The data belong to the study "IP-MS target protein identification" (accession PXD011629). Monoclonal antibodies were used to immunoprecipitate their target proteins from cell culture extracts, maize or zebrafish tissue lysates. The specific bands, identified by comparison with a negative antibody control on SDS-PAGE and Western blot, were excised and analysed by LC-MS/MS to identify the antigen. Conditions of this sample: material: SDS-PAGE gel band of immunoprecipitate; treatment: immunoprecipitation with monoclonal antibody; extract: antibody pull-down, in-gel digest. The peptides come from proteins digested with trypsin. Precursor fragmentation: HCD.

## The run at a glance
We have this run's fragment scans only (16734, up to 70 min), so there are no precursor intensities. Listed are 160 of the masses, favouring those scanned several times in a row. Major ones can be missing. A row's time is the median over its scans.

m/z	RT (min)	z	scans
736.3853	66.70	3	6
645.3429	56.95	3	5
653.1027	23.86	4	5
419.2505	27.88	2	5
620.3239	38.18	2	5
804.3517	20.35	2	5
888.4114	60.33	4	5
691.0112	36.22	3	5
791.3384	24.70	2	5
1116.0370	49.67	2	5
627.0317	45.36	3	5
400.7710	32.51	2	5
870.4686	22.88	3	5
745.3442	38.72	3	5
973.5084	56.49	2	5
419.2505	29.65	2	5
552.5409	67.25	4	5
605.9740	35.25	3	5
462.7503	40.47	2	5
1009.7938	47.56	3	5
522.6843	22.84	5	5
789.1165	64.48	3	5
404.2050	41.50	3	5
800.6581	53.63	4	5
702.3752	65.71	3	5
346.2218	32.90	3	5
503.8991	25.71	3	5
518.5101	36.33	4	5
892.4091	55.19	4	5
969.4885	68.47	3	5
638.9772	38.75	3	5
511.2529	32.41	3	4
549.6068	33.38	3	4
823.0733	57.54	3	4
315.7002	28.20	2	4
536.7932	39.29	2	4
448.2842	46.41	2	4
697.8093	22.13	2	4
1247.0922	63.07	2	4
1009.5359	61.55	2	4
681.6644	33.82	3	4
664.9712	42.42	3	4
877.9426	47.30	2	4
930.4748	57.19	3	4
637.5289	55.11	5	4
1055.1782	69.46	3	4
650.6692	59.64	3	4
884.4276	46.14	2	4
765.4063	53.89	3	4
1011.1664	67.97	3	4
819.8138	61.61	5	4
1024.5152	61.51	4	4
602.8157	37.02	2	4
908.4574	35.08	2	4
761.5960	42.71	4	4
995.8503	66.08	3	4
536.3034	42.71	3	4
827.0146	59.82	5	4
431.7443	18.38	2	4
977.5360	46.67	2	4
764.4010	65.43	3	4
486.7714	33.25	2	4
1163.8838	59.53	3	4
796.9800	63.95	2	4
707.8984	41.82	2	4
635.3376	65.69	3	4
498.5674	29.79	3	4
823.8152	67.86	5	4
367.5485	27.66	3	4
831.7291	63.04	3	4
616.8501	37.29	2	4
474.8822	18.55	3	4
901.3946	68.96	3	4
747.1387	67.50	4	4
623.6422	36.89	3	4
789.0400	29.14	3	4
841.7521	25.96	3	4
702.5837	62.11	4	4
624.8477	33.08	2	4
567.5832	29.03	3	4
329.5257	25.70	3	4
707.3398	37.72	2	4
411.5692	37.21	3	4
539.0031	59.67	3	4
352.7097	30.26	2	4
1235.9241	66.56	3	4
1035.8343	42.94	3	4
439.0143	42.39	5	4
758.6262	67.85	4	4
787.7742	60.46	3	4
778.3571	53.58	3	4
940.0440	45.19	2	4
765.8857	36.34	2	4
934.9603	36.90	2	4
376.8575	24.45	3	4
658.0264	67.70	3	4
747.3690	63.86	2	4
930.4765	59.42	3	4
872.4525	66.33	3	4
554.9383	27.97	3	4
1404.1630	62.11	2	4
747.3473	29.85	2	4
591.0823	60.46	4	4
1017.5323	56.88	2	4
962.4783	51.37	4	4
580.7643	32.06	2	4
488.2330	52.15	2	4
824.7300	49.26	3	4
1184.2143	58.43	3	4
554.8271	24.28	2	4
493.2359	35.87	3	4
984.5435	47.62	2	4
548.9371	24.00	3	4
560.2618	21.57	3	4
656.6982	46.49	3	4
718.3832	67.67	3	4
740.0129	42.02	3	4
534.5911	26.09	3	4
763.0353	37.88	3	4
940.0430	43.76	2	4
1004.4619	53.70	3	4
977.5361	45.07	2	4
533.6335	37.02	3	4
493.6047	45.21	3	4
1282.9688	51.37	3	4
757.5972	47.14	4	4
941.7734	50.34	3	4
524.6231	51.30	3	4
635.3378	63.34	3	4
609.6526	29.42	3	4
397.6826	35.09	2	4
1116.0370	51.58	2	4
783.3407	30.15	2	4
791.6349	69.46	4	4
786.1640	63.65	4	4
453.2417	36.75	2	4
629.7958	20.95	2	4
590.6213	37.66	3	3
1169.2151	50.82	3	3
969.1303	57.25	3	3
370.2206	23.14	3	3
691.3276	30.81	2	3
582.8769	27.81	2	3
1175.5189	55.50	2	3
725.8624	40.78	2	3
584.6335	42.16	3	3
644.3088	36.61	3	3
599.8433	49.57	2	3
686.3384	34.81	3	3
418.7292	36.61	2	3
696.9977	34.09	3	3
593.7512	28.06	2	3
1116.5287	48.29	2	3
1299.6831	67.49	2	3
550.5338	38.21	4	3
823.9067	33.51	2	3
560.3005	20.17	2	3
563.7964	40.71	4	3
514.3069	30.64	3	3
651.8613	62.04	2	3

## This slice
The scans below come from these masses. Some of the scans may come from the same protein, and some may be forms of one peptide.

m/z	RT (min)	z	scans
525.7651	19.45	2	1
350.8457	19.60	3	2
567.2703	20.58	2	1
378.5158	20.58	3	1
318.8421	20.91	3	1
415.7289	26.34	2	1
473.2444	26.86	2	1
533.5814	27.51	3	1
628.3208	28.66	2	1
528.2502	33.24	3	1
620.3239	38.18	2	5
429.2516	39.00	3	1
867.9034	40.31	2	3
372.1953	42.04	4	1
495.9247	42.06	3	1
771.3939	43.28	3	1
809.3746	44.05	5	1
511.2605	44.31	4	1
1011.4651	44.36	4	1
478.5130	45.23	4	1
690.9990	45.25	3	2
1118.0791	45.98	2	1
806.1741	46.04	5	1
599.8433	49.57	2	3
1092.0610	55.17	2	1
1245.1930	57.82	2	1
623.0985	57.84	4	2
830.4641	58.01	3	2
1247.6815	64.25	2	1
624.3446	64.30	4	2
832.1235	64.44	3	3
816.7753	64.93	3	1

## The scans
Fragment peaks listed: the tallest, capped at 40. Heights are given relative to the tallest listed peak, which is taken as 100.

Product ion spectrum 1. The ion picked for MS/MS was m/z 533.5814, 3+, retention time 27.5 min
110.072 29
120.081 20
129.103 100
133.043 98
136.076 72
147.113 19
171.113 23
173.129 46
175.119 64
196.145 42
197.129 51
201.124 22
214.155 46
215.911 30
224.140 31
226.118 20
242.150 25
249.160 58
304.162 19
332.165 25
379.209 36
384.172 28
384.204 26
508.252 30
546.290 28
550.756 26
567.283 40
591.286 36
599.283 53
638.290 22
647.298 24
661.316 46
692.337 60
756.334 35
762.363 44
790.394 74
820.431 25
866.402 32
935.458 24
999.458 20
Best match: QLC(+57.02)PTDKTM(+15.99)EFGR, very strong
Protein: Unconventional myosin-Ig (MYO1G, B0I1T2, Homo sapiens)
Assignments: Imm-F = 120.081, Imm-C(cam) = 133.043, y1 = 175.119, a2 = 214.155, b2-H2O = 224.140, b2 = 242.150, y3 = 379.209, b3-H2O = 384.172, y4 = 508.252, y9^2+ = 550.756, y10-CH4SO^2+ = 567.283, y5-CH4SO = 591.286, y10^2+ = 599.283, y6-CH4SO = 692.337, y6 = 756.334, y7-CH4SO = 820.431, y8-CH4SO = 935.458, y8 = 999.458

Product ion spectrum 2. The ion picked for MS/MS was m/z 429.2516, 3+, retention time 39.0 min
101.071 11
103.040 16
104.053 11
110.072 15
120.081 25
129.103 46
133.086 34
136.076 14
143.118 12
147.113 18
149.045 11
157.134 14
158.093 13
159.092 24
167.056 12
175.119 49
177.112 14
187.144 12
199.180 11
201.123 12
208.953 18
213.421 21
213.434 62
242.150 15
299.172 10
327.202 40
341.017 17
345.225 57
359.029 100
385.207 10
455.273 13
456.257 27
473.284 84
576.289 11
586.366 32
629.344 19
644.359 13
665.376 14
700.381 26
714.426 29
Best match: AKVAAMGALQGLR, very strong
Protein: Unconventional myosin-Ig (MYO1G, B0I1T2, Homo sapiens)
Assignments: Imm-Q = 101.071, Imm-M = 104.053, y1-NH3 = 158.093, y1 = 175.119, b4-NH3^2+ = 177.112, int VAA = 242.150, int LQG = 299.172, y3 = 345.225, y4-H2O = 455.273, y4-NH3 = 456.257, y4 = 473.284, y5 = 586.366, b7 = 629.344, b8 = 700.381, y7 = 714.426

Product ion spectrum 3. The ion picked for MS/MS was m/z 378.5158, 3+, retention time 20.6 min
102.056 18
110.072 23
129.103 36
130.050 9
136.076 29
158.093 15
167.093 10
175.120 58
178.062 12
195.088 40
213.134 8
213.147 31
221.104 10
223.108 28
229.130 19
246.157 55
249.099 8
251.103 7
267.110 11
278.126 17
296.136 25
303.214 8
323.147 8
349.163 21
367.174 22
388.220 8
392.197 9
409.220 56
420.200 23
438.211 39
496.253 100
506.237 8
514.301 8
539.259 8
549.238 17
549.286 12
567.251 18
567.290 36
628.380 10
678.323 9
Best match: GHTAAEASYAR, very strong
Protein: Unconventional myosin-Ig (MYO1G, B0I1T2, Homo sapiens)
Assignments: Imm-E = 102.056, Imm-H = 110.072, Imm-Y = 136.076, y1-NH3 = 158.093, a2 = 167.093, y1 = 175.120, b2 = 195.088, int SY-CO = 223.108, y2-NH3 = 229.130, y2 = 246.157, int SY = 251.103, b3-H2O = 278.126, b3 = 296.136, b4-H2O = 349.163, b4 = 367.174, y3-NH3 = 392.197, y3 = 409.220, b5-H2O = 420.200, b5 = 438.211, y4 = 496.253, a6 = 539.259, b6-H2O = 549.238, b6 = 567.251, y5 = 567.290, y6-H2O = 678.323

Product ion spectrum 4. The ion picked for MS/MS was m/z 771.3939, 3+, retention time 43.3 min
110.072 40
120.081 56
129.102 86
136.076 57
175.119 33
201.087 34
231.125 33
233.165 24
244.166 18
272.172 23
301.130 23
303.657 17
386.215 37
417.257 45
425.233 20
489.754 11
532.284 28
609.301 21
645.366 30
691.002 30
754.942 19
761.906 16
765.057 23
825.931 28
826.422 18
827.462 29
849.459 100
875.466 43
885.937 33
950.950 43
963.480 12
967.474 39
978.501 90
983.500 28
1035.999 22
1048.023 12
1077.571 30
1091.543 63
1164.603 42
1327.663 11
Best match: IKHYAGDVTYSVEGFIDKNR, very strong
Protein: Unconventional myosin-Ig (MYO1G, B0I1T2, Homo sapiens)
Assignments: Imm-H = 110.072, Imm-F = 120.081, Imm-Y = 136.076, y1 = 175.119, int HY = 301.130, y3 = 417.257, y7^2+ = 425.233, y8^2+ = 489.754, y4 = 532.284, b11-H2O^2+ = 609.301, y5 = 645.366, y18^3+ = 691.002, y7 = 849.459, y16^2+ = 885.937, y17^2+ = 967.474, y8 = 978.501, y18^2+ = 1035.999, y9 = 1077.571, y19-NH3^2+ = 1091.543, y10 = 1164.603, y11 = 1327.663

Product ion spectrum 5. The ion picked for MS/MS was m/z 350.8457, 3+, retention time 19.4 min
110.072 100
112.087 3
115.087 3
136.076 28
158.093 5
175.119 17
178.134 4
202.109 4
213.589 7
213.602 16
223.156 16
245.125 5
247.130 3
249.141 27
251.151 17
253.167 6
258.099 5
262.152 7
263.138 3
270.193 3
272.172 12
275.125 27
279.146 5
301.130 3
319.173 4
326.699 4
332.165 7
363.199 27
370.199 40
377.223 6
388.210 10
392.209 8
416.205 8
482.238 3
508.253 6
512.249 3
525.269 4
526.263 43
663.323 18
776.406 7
Best match: HHLHYTSR, very strong
Protein: Unconventional myosin-Ig (MYO1G, B0I1T2, Homo sapiens)
Assignments: Imm-H = 110.072, Imm-R-NH3 = 112.087, Imm-Y = 136.076, y1-NH3 = 158.093, y1 = 175.119, int HL-CO = 223.156, y2-NH3 = 245.125, a2 = 247.130, int HL = 251.151, y2 = 262.152, b4^2+ = 263.138, b2 = 275.125, int HY = 301.130, y5^2+ = 332.165, y3 = 363.199, b3-H2O = 370.199, b3 = 388.210, y4-H2O = 508.253, b4 = 525.269, y4 = 526.263, y5 = 663.323, y6 = 776.406

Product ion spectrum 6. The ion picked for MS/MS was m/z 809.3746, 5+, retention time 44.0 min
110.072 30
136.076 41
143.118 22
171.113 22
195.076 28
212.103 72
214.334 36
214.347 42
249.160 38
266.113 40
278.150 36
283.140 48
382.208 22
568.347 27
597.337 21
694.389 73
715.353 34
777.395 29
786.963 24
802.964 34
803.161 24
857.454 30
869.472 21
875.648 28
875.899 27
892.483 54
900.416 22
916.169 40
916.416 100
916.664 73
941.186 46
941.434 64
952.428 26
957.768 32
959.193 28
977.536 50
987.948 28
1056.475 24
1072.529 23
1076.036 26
Best match: NPAVYNFTHQGAGLNM(+15.99)TVHSALDSDEQSHQAVTEAMR, weak
Protein: Unconventional myosin-Ig (MYO1G, B0I1T2, Homo sapiens), if the peptide is right
Assignments: Imm-H = 110.072, Imm-Y = 136.076, b2-NH3 = 195.076, b2 = 212.103, b3-NH3 = 266.113, b3 = 283.140, b4 = 382.208, y7 = 777.395, y27^3+ = 957.768, y18^2+ = 987.948, y19^2+ = 1056.475

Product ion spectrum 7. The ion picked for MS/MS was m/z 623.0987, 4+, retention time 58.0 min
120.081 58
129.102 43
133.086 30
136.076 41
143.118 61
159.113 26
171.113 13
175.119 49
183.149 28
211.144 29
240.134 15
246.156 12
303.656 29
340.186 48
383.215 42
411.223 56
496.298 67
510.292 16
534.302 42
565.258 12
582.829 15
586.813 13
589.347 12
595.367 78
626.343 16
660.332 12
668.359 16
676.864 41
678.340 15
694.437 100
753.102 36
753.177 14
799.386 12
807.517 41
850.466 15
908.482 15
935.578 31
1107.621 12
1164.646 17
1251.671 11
Best match: AVPLEAVTGLSVTSGGDQLVVLHAR, very strong
Protein: Unconventional myosin-Ig (MYO1G, B0I1T2, Homo sapiens)
Assignments: a2 = 143.118, b2 = 171.113, y1 = 175.119, int PL-CO = 183.149, int PL = 211.144, y2 = 246.156, int PLE = 340.186, y3 = 383.215, int PLEA = 411.223, y4 = 496.298, b5 = 510.292, y11^2+ = 582.829, y5 = 595.367, y12^2+ = 626.343, y13-NH3^2+ = 668.359, y13^2+ = 676.864, y6 = 694.437, y7 = 807.517, y8 = 935.578, y10 = 1107.621, y11 = 1164.646, y12 = 1251.671

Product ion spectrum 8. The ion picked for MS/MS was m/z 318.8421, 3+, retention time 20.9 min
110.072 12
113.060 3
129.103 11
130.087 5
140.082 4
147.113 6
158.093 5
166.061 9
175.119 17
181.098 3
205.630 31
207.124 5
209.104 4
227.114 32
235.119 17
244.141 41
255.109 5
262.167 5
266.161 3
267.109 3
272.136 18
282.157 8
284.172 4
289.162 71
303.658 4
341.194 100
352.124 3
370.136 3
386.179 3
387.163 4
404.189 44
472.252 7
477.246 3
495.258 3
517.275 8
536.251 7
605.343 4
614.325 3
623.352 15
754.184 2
Best match: SRPPLDNR, very strong
Protein: Unconventional myosin-Ig (MYO1G, B0I1T2, Homo sapiens)
Assignments: y1-NH3 = 158.093, y1 = 175.119, b2-NH3 = 227.114, b2 = 244.141, y2-NH3 = 272.136, y2 = 289.162, b3 = 341.194, y3-H2O = 386.179, y3-NH3 = 387.163, y3 = 404.189, y4 = 517.275, y5 = 614.325

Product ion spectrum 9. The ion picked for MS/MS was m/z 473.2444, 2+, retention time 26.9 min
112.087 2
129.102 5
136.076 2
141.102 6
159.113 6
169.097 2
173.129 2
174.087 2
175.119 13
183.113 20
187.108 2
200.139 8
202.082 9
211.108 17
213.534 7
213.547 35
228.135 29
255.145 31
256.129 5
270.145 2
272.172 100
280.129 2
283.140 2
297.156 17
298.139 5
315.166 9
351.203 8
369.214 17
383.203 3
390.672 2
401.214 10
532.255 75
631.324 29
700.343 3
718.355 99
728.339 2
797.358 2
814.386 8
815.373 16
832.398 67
Best match: INSVMEPR, very strong
Protein: Unconventional myosin-Ig (MYO1G, B0I1T2, Homo sapiens)
Assignments: Imm-R-NH3 = 112.087, int SV-CO = 159.113, int SV-H2O = 169.097, int NS-CO = 174.087, y1 = 175.119, int SV = 187.108, a2 = 200.139, int NS = 202.082, b2-NH3 = 211.108, b2 = 228.135, y2-NH3 = 255.145, y2 = 272.172, b3-H2O = 297.156, b3-NH3 = 298.139, b3 = 315.166, y3-H2O = 383.203, y3 = 401.214, y4 = 532.255, y5 = 631.324, y6-H2O = 700.343, y6 = 718.355, y7-H2O = 814.386, y7-NH3 = 815.373, y7 = 832.398

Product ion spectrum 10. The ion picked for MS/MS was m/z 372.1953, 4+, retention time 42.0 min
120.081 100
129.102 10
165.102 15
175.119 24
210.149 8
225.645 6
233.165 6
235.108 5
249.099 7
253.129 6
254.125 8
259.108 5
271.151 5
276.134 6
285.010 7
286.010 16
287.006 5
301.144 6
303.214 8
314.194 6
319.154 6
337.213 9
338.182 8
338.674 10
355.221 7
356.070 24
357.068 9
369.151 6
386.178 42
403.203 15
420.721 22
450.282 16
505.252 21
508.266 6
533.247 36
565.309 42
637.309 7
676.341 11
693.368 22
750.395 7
Best match: NRDFLFQDFKR, very strong
Protein: Unconventional myosin-Ig (MYO1G, B0I1T2, Homo sapiens)
Assignments: Imm-F = 120.081, y1 = 175.119, y3^2+ = 225.645, b2-NH3 = 254.125, b2 = 271.151, int FQ = 276.134, y2 = 303.214, y5-H2O^2+ = 338.182, y5-NH3^2+ = 338.674, b3-NH3 = 369.151, b3 = 386.178, y6^2+ = 420.721, y3 = 450.282, a4 = 505.252, b4 = 533.247, y4 = 565.309, y5-NH3 = 676.341, y5 = 693.368

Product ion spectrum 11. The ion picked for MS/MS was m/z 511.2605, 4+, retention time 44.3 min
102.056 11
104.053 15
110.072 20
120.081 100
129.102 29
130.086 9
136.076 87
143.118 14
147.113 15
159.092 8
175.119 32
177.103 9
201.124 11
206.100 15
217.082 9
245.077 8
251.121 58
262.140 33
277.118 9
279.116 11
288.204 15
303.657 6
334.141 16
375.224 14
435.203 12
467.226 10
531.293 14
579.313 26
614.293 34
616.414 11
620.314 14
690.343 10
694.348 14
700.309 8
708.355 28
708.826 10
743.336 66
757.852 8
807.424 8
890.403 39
Compared with scan 4, the neutral mass is about 270.15 Da lighter. Moved by the same mass: scan 4's y3 to 147.113 (y1 here), y4 to 262.140 (y2 here), y5 to 375.224 (y3 here), y7 to 579.313 (y5 here), y8 to 708.355 (y6 here).
Best match: IKHYAGDVTYSVEGFIDK, strong
Protein: Unconventional myosin-Ig (MYO1G, B0I1T2, Homo sapiens)
Assignments: Imm-E = 102.056, Imm-H = 110.072, Imm-F = 120.081, y1-H2O = 129.102, y1-NH3 = 130.086, Imm-Y = 136.076, y1 = 147.113, int VT = 201.124, y2 = 262.140, int EGF = 334.141, y3 = 375.224, y5 = 579.313, y11-H2O^2+ = 620.314, y6-H2O = 690.343, y6 = 708.355, y7 = 807.424

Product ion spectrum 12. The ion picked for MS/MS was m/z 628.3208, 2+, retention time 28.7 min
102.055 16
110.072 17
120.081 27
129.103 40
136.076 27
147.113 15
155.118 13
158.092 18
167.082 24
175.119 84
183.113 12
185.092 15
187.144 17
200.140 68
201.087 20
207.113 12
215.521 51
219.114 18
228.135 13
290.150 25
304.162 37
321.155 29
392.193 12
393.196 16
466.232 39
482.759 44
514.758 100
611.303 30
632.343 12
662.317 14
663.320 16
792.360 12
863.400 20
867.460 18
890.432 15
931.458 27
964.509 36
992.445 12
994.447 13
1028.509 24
Best match: NIPPSDM(+15.99)PQIK, strong
Protein: Unconventional myosin-Ig (MYO1G, B0I1T2, Homo sapiens)
Assignments: y1-H2O = 129.103, y1 = 147.113, a2 = 200.140, b2 = 228.135, y8^2+ = 466.232, y9-CH4SO^2+ = 482.759, y9^2+ = 514.758, y5 = 632.343, y8-CH4SO = 867.460, y8 = 931.458, y9-CH4SO = 964.509, y9 = 1028.509

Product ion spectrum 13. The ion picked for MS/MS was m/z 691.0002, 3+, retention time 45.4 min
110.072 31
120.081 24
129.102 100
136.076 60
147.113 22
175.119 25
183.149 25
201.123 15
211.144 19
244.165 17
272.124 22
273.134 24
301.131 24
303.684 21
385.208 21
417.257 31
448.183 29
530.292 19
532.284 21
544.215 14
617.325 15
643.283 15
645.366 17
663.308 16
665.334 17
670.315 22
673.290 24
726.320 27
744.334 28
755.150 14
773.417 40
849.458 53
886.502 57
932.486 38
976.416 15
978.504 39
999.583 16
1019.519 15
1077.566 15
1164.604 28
Relative to scan 4, this peptide measures about 241.18 Da lighter. The peaks in common include scan 4's y1, y3, y4, y5, y7, y8, y9 and y10.
Best match: HYAGDVTYSVEGFIDKNR, very strong
Protein: Unconventional myosin-Ig (MYO1G, B0I1T2, Homo sapiens)
Assignments: Imm-H = 110.072, Imm-F = 120.081, Imm-Y = 136.076, y1 = 175.119, int VT = 201.123, int GDV = 272.124, a2 = 273.134, b2 = 301.131, y3 = 417.257, y4 = 532.284, b5 = 544.215, b6 = 643.283, y5 = 645.366, b7-H2O = 726.320, b7 = 744.334, y7 = 849.458, b9-H2O = 976.416, y8 = 978.504, y9 = 1077.566, y10 = 1164.604

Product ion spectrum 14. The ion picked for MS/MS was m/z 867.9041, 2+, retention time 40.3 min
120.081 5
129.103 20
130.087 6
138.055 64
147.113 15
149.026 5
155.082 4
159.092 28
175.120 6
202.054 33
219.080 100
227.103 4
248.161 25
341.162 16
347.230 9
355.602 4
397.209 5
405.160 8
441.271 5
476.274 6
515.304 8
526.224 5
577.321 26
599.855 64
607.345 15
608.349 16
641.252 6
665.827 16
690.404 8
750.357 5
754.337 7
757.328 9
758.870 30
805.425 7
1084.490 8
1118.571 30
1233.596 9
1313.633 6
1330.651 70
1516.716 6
Best match: AM(+15.99)WPDGQQDITEVTK, very strong
Protein: Unconventional myosin-Ig (MYO1G, B0I1T2, Homo sapiens)
Assignments: y1-H2O = 129.103, y1-NH3 = 130.087, y1 = 147.113, b2-CH4SO = 155.082, Imm-W = 159.092, b2 = 219.080, y2 = 248.161, b3-CH4SO = 341.162, y3 = 347.230, b3 = 405.160, y4 = 476.274, int PDGQQ = 526.224, y5 = 577.321, int PDGQQD = 641.252, y12^2+ = 665.827, y6 = 690.404, y13-NH3^2+ = 750.357, y13^2+ = 758.870, y7 = 805.425, y10 = 1118.571, y11 = 1233.596, y12-NH3 = 1313.633, y12 = 1330.651

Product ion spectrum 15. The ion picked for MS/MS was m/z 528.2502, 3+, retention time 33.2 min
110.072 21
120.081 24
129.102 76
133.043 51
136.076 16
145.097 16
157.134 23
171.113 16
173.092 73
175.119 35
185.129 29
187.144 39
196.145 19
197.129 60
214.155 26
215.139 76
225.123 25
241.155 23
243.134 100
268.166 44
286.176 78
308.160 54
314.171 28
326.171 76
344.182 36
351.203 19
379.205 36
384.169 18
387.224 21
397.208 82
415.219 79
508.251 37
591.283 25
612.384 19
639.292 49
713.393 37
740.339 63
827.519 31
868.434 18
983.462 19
Relative to scan 1, this peptide measures about 15.99 Da lighter. The peaks in common include that scan's y1, y3 and y4. Shifted by that mass, divided by the ion's charge: scan 1's y6 to 740.339, y8 to 983.462, y10^2+ to 591.283.
Best match: QLC(+57.02)PTDKTMEFGR, very strong
Protein: Unconventional myosin-Ig (MYO1G, B0I1T2, Homo sapiens)
Assignments: Imm-F = 120.081, Imm-C(cam) = 133.043, y1 = 175.119, a2 = 214.155, b2-NH3 = 225.123, y3 = 379.205, b3-H2O = 384.169, y4 = 508.251, y10^2+ = 591.283, y5 = 639.292, y6 = 740.339, y7 = 868.434, y8 = 983.462

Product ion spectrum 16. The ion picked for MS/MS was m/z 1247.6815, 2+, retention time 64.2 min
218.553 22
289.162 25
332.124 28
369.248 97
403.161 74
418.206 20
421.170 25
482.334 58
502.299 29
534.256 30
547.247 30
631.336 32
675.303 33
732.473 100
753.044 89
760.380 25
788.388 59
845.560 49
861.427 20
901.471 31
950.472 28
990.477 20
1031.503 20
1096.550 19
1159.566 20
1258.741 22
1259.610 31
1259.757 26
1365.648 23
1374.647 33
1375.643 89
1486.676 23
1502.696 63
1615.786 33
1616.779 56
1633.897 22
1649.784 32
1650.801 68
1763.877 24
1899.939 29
Best match: ILAAILHLGNIEFVETEEGGLQK, very strong
Protein: Unconventional myosin-Ig (MYO1G, B0I1T2, Homo sapiens)
Assignments: b4 = 369.248, b5 = 482.334, y5 = 502.299, y6 = 631.336, b7 = 732.473, y7 = 760.380, y14-NH3^2+ = 788.388, b8 = 845.560, y8 = 861.427, y17^2+ = 950.472, y9 = 990.477, b12 = 1258.741, y12 = 1365.648, y15 = 1649.784, y17 = 1899.939
Apparently also in the isolation window: DFSALESQLQDTQELLQEENR, charge 2, m/z 1247.10; its peaks: y2 = 289.162, y3 = 418.206, b4 = 421.170, b5 = 534.256, y4 = 547.247, y5 = 675.303, y7 = 901.471, y10 = 1259.610, y11 = 1374.647, y12 = 1502.696, y13 = 1615.786

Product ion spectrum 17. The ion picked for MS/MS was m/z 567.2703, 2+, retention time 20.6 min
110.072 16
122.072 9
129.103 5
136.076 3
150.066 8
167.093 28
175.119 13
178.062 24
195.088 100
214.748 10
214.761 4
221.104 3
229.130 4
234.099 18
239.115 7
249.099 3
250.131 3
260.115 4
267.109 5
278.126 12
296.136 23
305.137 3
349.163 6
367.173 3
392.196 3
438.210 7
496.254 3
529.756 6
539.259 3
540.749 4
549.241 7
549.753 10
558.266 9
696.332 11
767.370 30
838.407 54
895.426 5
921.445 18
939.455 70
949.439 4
Same neutral mass as scan 3, at another charge and at about the same time. Recurring here: scan 3's b2, b3, b4, b5, y1 and y4.
Best match: GHTAAEASYAR, very strong
Protein: Unconventional myosin-Ig (MYO1G, B0I1T2, Homo sapiens)
Assignments: Imm-H = 110.072, Imm-Y = 136.076, a2 = 167.093, y1 = 175.119, b2 = 195.088, int HT-H2O = 221.104, y2-NH3 = 229.130, int HT = 239.115, b3-H2O = 278.126, b3 = 296.136, b4-H2O = 349.163, b4 = 367.173, y3-NH3 = 392.196, b5 = 438.210, y4 = 496.254, y10-H2O^2+ = 529.756, b6-H2O = 549.241, parent-H2O^2+ = 558.266, y6 = 696.332, y7 = 767.370, y8 = 838.407, y9-H2O = 921.445, y9 = 939.455

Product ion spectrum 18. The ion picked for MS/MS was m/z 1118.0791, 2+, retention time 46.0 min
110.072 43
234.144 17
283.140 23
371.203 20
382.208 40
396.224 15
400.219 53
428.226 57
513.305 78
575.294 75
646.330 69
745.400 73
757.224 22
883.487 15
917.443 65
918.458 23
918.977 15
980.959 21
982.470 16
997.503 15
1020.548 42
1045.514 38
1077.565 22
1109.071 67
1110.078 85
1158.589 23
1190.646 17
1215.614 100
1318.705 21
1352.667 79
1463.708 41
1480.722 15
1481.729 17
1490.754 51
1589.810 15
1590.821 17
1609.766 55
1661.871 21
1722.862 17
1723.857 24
Best match: AAVSALLEQHGLQGDVAFGHSK, very strong
Protein: Unconventional myosin-Ig (MYO1G, B0I1T2, Homo sapiens)
Assignments: Imm-H = 110.072, y2 = 234.144, y3 = 371.203, b5-H2O = 382.208, b5 = 400.219, y4 = 428.226, b6 = 513.305, y5 = 575.294, y6 = 646.330, y7 = 745.400, b9 = 883.487, y9 = 917.443, y17^2+ = 918.458, y19^2+ = 997.503, b10 = 1020.548, y10 = 1045.514, b11 = 1077.565, parent-H2O^2+ = 1109.071, y11 = 1158.589, b12 = 1190.646, y12 = 1215.614, b13 = 1318.705, y13 = 1352.667, y14-NH3 = 1463.708, y14 = 1480.722, y14 isotope = 1481.729, b15 = 1490.754, b16 = 1589.810, b16 isotope = 1590.821, y15 = 1609.766, y16 = 1722.862, y16 isotope = 1723.857

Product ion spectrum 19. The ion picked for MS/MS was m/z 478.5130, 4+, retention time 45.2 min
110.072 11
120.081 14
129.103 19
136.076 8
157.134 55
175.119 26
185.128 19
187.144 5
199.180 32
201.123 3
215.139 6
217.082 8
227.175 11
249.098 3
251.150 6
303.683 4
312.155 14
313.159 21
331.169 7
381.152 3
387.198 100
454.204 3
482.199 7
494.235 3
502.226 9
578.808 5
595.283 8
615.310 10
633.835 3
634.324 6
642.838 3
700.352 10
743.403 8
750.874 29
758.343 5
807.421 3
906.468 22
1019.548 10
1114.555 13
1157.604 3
Best match: ALLLTDQHLYKLDPDR, very strong
Protein: Unconventional myosin-Ig (MYO1G, B0I1T2, Homo sapiens)
Assignments: Imm-H = 110.072, Imm-Y = 136.076, a2 = 157.134, y1 = 175.119, b2 = 185.128, int LT-CO = 187.144, int LL-CO = 199.180, int LT = 215.139, int TD = 217.082, int LL = 227.175, int HL = 251.150, int DQH = 381.152, y3 = 387.198, int TDQH = 482.199, int DQHL = 494.235, y4 = 502.226, y9^2+ = 578.808, y5 = 615.310, y10-H2O^2+ = 633.835, y10-NH3^2+ = 634.324, y10^2+ = 642.838, y11^2+ = 700.352, y6 = 743.403, y12^2+ = 750.874, y13^2+ = 807.421, y7 = 906.468, y8 = 1019.548

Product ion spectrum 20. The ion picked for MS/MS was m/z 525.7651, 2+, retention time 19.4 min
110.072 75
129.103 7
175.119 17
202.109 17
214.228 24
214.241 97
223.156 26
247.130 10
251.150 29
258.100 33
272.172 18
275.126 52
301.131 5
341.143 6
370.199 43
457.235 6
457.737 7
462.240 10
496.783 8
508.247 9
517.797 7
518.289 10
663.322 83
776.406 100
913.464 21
Same neutral mass as scan 5, in a different charge state and at about the same time. Shared peaks include that scan's b2, y1, y5 and y6.
Best match: HHLHYTSR, very strong
Protein: Unconventional myosin-Ig (MYO1G, B0I1T2, Homo sapiens)
Assignments: Imm-H = 110.072, y1 = 175.119, int HL-CO = 223.156, a2 = 247.130, int HL = 251.150, b2 = 275.126, int HY = 301.131, b3-H2O = 370.199, y7^2+ = 457.235, y4-H2O = 508.247, y5 = 663.322, y6 = 776.406, y7 = 913.464

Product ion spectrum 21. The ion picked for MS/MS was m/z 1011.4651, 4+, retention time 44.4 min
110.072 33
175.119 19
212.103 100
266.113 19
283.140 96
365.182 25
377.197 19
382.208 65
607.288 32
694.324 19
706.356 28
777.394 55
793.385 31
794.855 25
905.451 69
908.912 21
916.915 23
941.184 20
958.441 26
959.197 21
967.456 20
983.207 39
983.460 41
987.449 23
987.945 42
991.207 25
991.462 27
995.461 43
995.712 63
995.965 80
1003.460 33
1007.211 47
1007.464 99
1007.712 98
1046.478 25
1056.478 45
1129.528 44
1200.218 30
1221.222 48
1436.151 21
Best match: NPAVYNFTHQGAGLNM(+15.99)TVHSALDSDEQSHQAVTEAMR, strong
Protein: Unconventional myosin-Ig (MYO1G, B0I1T2, Homo sapiens)
Assignments: Imm-H = 110.072, y1 = 175.119, b2 = 212.103, b3-NH3 = 266.113, b3 = 283.140, b4-NH3 = 365.182, y3 = 377.197, b4 = 382.208, y5 = 607.288, y6 = 706.356, y7 = 777.394, y14^2+ = 794.855, y8 = 905.451, y16^2+ = 908.912, b17^2+ = 916.915, y18^2+ = 987.945, parent-CH4SO^4+ = 995.461, parent-CH4SO^4+ isotope = 995.712, parent-CH4SO^4+ 2nd isotope = 995.965, parent-NH3^4+ = 1007.211, parent-NH3^4+ isotope = 1007.464, parent-NH3^4+ 2nd isotope = 1007.712, y19^2+ = 1056.478, y33^3+ = 1221.222, y27^2+ = 1436.151

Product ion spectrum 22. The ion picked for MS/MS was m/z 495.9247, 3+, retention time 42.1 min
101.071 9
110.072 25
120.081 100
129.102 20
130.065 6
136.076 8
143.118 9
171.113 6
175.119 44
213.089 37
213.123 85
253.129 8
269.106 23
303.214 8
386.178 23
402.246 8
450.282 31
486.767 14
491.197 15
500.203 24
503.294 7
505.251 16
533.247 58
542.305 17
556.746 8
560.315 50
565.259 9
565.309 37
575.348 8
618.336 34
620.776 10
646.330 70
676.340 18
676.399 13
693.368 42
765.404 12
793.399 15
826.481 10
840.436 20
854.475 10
The same neutral mass as scan 10, at another charge and at about the same time. The peaks in common include that scan's b3, b4, y1, y2, y3, y4 and y5.
Best match: NRDFLFQDFKR, very strong
Protein: Unconventional myosin-Ig (MYO1G, B0I1T2, Homo sapiens)
Assignments: Imm-Q = 101.071, Imm-F = 120.081, y1 = 175.119, y2 = 303.214, b3 = 386.178, y3 = 450.282, a4 = 505.251, b4 = 533.247, y4 = 565.309, a5 = 618.336, b5 = 646.330, y5-NH3 = 676.340, y5 = 693.368, a6 = 765.404, b6 = 793.399, y6 = 840.436

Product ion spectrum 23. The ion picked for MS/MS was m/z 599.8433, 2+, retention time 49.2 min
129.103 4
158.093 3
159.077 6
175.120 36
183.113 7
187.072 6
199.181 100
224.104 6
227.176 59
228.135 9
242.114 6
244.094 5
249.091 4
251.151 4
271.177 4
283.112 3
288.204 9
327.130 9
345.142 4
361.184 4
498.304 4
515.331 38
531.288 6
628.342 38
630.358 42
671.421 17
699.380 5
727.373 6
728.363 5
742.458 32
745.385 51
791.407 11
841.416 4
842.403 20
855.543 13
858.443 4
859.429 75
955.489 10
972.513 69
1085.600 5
Best match: LLINKSPEER, very strong
Protein: Protein fem-1 homolog A (fem1a, Q6P9Z4, Danio rerio)
Assignments: y1-NH3 = 158.093, y1 = 175.120, a2 = 199.181, b2 = 227.176, int IN = 228.135, y6-H2O = 727.373, y6-NH3 = 728.363, y6 = 745.385, y7-H2O = 841.416, y7-NH3 = 842.403, y7 = 859.429, y8-NH3 = 955.489, y8 = 972.513, y9 = 1085.600

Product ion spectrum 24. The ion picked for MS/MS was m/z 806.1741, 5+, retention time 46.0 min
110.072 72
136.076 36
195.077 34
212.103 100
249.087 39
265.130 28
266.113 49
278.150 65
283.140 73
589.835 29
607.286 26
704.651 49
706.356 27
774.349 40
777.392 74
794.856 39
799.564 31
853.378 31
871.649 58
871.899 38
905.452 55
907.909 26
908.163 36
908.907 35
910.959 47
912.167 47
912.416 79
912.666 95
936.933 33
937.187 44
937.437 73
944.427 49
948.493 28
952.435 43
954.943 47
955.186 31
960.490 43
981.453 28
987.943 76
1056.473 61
Compared with scan 21, this peptide measures about 16.00 Da lighter. Shared peaks include that scan's b3, y5, y6, y7, y8, y14^2+, y18^2+ and y19^2+.
Best match: NPAVYNFTHQGAGLNMTVHSALDSDEQSHQAVTEAMR, strong
Protein: Unconventional myosin-Ig (MYO1G, B0I1T2, Homo sapiens)
Assignments: Imm-H = 110.072, Imm-Y = 136.076, b2-NH3 = 195.077, b2 = 212.103, b3-H2O = 265.130, b3-NH3 = 266.113, b3 = 283.140, y5 = 607.286, y19^3+ = 704.651, y6 = 706.356, y7 = 777.392, y14^2+ = 794.856, y8 = 905.452, y17^2+ = 944.427, y27^3+ = 952.435, y18^2+ = 987.943, y19^2+ = 1056.473

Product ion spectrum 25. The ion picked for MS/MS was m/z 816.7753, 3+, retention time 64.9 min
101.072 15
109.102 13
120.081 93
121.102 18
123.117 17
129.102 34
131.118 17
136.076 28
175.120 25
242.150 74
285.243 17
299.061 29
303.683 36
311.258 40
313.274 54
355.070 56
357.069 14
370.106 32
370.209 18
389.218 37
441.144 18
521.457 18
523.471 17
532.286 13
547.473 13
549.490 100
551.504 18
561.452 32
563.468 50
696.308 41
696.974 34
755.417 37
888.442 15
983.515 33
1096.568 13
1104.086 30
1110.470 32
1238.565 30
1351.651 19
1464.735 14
Best match: LQQLFIQLILKQEQEEYER, strong
Protein: Unconventional myosin-Ig (MYO1G, B0I1T2, Homo sapiens)
Assignments: Imm-Q = 101.072, Imm-F = 120.081, Imm-Y = 136.076, y1 = 175.120, b2 = 242.150, b3 = 370.209, int QLF = 389.218, y15^2+ = 983.515, y17^2+ = 1104.086, y8 = 1110.470, y9 = 1238.565, y10 = 1351.651, y11 = 1464.735

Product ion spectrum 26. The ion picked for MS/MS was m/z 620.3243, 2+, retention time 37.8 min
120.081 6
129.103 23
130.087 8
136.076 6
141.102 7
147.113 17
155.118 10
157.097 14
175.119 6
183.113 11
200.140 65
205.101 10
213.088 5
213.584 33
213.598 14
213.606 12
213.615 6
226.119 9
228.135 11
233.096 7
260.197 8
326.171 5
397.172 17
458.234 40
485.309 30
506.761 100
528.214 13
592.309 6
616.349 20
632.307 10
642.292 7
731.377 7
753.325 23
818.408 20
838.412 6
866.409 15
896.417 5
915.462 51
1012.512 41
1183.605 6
Relative to scan 12, the neutral mass is about 15.99 Da lighter. Shared peaks include that scan's b2 and y1. Shifted by that mass, divided by the ion's charge: that scan's y5 to 616.349, y8 to 915.462, y8^2+ to 458.234, y9 to 1012.512, y9^2+ to 506.761.
Best match: NIPPSDMPQIK, very strong
Protein: Unconventional myosin-Ig (MYO1G, B0I1T2, Homo sapiens)
Assignments: y1-H2O = 129.103, y1-NH3 = 130.087, y1 = 147.113, a2 = 200.140, int PQ = 226.119, b2 = 228.135, y2 = 260.197, int PPSD = 397.172, y8^2+ = 458.234, y4 = 485.309, y9^2+ = 506.761, int PPSDM = 528.214, y5 = 616.349, y6 = 731.377, y7 = 818.408, y8 = 915.462, y9 = 1012.512

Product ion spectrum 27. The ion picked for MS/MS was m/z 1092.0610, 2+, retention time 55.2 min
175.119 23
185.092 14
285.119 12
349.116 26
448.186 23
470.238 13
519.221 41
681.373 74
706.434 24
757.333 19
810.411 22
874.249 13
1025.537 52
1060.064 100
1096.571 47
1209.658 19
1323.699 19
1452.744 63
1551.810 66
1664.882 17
Best match: NSM(+15.99)VALVENLASKEPFYVR, very strong
Protein: Unconventional myosin-Ig (MYO1G, B0I1T2, Homo sapiens)
Assignments: y1 = 175.119, b3-CH4SO = 285.119, b3 = 349.116, b4 = 448.186, b5 = 519.221, y5 = 681.373, y6 = 810.411, y8 = 1025.537, parent-CH4SO^2+ = 1060.064, y9 = 1096.571, y10 = 1209.658, y11 = 1323.699, y12 = 1452.744, y13 = 1551.810, y14 = 1664.882

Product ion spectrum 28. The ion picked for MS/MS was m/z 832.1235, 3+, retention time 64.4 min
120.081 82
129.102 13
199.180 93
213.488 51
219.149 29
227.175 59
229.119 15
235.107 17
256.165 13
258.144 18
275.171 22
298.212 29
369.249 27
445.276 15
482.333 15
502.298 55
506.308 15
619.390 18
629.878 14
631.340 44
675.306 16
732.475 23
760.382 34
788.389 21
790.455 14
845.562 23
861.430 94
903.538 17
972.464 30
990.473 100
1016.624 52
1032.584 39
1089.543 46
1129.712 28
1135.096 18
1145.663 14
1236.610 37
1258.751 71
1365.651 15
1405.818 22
The same neutral mass as scan 16, at another charge and at about the same time. Recurring here: that scan's b8, b12, y5, y6, y7, y8, y9 and y12.
Best match: ILAAILHLGNIEFVETEEGGLQK, very strong
Protein: Unconventional myosin-Ig (MYO1G, B0I1T2, Homo sapiens)
Assignments: Imm-F = 120.081, y1-H2O = 129.102, a2 = 199.180, b2 = 227.175, int VE = 229.119, int LAA = 256.165, y2-NH3 = 258.144, y2 = 275.171, b3 = 298.212, b4 = 369.249, y4 = 445.276, b5 = 482.333, y5 = 502.298, b12^2+ = 629.878, y6 = 631.340, b7 = 732.475, y7 = 760.382, b8 = 845.562, y8 = 861.430, y9-H2O = 972.464, y9 = 990.473, b10 = 1016.624, y10 = 1089.543, b11 = 1129.712, y11 = 1236.610, b12 = 1258.751, y12 = 1365.651, b13 = 1405.818

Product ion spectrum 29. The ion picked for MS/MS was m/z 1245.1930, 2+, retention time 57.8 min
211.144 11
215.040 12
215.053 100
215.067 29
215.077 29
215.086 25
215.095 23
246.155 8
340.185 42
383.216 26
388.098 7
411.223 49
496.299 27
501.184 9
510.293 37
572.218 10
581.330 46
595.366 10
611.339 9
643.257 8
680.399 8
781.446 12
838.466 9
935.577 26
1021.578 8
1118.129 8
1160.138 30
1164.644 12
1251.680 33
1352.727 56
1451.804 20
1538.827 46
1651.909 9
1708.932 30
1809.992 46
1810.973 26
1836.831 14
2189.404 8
The same neutral mass as scan 7, in a different charge state and at about the same time. Recurring here: that scan's b5, y2, y3, y4, y5, y8, y11 and y12.
Best match: AVPLEAVTGLSVTSGGDQLVVLHAR, very strong
Protein: Unconventional myosin-Ig (MYO1G, B0I1T2, Homo sapiens)
Assignments: int PL = 211.144, y2 = 246.155, int PLE = 340.185, y3 = 383.216, int PLEA = 411.223, y4 = 496.299, b5 = 510.293, b6 = 581.330, y5 = 595.366, int PLEAVT = 611.339, b7 = 680.399, b8 = 781.446, b9 = 838.466, y8 = 935.577, y23^2+ = 1160.138, y11 = 1164.644, y12 = 1251.680, y13 = 1352.727, y14 = 1451.804, y15 = 1538.827, y16 = 1651.909, y17 = 1708.932, y18 = 1809.992

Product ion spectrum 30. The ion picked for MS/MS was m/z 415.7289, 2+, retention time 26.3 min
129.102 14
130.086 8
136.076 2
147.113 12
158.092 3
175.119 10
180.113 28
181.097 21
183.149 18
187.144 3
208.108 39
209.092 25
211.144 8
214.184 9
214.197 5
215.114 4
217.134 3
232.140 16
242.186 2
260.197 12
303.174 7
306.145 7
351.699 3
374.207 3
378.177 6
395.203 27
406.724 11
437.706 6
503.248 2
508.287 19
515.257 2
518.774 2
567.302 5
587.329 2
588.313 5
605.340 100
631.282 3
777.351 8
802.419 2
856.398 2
Best match: QPPLYGR, very strong
Protein: Unconventional myosin-Ig (MYO1G, B0I1T2, Homo sapiens)
Assignments: Imm-Y = 136.076, y1-NH3 = 158.092, y1 = 175.119, int PL-CO = 183.149, b2-H2O = 208.108, b2-NH3 = 209.092, int PL = 211.144, y2-NH3 = 215.114, y2 = 232.140, y5^2+ = 303.174, b3-NH3 = 306.145, y6^2+ = 351.699, int PLY = 374.207, y3-NH3 = 378.177, y3 = 395.203, parent-H2O^2+ = 406.724, y4 = 508.287, y5-NH3 = 588.313, y5 = 605.340

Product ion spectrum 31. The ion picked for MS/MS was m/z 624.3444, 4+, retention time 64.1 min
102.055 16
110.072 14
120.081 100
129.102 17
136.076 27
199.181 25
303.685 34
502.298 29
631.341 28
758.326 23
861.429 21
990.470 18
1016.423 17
Same neutral mass as scan 16, in a different charge state and at about the same time. Recurring here: scan 16's y5, y6, y8 and y9.
Best match: ILAAILHLGNIEFVETEEGGLQK, weak
Protein: Unconventional myosin-Ig (MYO1G, B0I1T2, Homo sapiens), if the peptide is right
Assignments: Imm-E = 102.055, Imm-H = 110.072, Imm-F = 120.081, y1-H2O = 129.102, a2 = 199.181, y5 = 502.298, y6 = 631.341, y8 = 861.429, y9 = 990.470

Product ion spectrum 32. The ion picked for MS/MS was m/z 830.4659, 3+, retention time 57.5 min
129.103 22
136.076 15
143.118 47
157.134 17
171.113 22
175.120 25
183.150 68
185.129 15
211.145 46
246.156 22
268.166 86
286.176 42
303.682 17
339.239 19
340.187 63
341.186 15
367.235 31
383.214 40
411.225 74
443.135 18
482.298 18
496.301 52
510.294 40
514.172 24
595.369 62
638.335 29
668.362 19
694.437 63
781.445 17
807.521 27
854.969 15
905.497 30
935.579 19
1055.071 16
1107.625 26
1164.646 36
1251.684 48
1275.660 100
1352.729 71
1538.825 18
The same neutral mass as scan 29, in a different charge state and at about the same time. Shared peaks include that scan's y3, y4, y5, y8, y11, y12, y13 and y15.
Best match: AVPLEAVTGLSVTSGGDQLVVLHAR, very strong
Protein: Unconventional myosin-Ig (MYO1G, B0I1T2, Homo sapiens)
Assignments: a2 = 143.118, b2 = 171.113, y1 = 175.120, int PL-CO = 183.150, int PL = 211.145, y2 = 246.156, b3 = 268.166, int PLE = 340.187, y3 = 383.214, int PLEA = 411.225, a5 = 482.298, y4 = 496.301, b5 = 510.294, y5 = 595.369, y13-NH3^2+ = 668.362, y6 = 694.437, b8 = 781.445, y7 = 807.521, y17^2+ = 854.969, y18^2+ = 905.497, y8 = 935.579, y21^2+ = 1055.071, y10 = 1107.625, y11 = 1164.646, y12 = 1251.684, y13 = 1352.729, y15 = 1538.825

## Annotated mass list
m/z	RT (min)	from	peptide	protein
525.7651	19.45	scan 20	HHLHYTSR	MYO1G
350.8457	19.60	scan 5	HHLHYTSR	MYO1G
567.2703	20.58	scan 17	GHTAAEASYAR	MYO1G
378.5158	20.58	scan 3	GHTAAEASYAR	MYO1G
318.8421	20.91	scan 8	SRPPLDNR	MYO1G
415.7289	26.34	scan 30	QPPLYGR	MYO1G
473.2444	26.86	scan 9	INSVMEPR	MYO1G
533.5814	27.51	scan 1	QLC(+57.02)PTDKTM(+15.99)EFGR	MYO1G
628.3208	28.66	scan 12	NIPPSDM(+15.99)PQIK	MYO1G
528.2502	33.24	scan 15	QLC(+57.02)PTDKTMEFGR	MYO1G
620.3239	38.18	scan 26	NIPPSDMPQIK	MYO1G
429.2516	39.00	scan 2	AKVAAMGALQGLR	MYO1G
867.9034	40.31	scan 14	AM(+15.99)WPDGQQDITEVTK	MYO1G
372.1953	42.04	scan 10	NRDFLFQDFKR	MYO1G
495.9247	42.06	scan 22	NRDFLFQDFKR	MYO1G
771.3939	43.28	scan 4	IKHYAGDVTYSVEGFIDKNR	MYO1G
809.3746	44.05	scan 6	NPAVYNFTHQGAGLNM(+15.99)TVHSALDSDEQSHQAVTEAMR (uncertain)	MYO1G, if the peptide is right
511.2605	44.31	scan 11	IKHYAGDVTYSVEGFIDK	MYO1G
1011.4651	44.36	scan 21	NPAVYNFTHQGAGLNM(+15.99)TVHSALDSDEQSHQAVTEAMR	MYO1G
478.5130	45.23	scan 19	ALLLTDQHLYKLDPDR	MYO1G
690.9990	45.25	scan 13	HYAGDVTYSVEGFIDKNR	MYO1G
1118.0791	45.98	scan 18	AAVSALLEQHGLQGDVAFGHSK	MYO1G
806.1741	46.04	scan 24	NPAVYNFTHQGAGLNMTVHSALDSDEQSHQAVTEAMR	MYO1G
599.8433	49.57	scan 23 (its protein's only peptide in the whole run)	LLINKSPEER	fem1a (rests on one peptide)
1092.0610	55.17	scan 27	NSM(+15.99)VALVENLASKEPFYVR	MYO1G
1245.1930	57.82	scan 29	AVPLEAVTGLSVTSGGDQLVVLHAR	MYO1G
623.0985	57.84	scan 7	AVPLEAVTGLSVTSGGDQLVVLHAR	MYO1G
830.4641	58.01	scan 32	AVPLEAVTGLSVTSGGDQLVVLHAR	MYO1G
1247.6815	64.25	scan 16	ILAAILHLGNIEFVETEEGGLQK	MYO1G
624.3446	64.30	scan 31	ILAAILHLGNIEFVETEEGGLQK (uncertain)	MYO1G, if the peptide is right
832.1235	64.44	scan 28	ILAAILHLGNIEFVETEEGGLQK	MYO1G
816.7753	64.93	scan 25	LQQLFIQLILKQEQEEYER	MYO1G

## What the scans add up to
- Scans 1, 2, 3, 4, 5, 7, 8, 9, 10, 11, 12, 13, 14, 15, 16, 17, 18, 19, 20, 21, 22, 24, 25, 26, 27, 28, 29, 30 and 32: 20 peptides of Unconventional myosin-Ig (MYO1G, B0I1T2, Homo sapiens). These scans cover residues 224-260, 275-297, 342-352, 371-378, 419-437, 493-513, 517-545, 557-571, 582-600, 669-690, 764-770, 803-826, 888-903, 910-934 and 946-953 of its 1018 residues. Scans 6 and 31 may belong here too.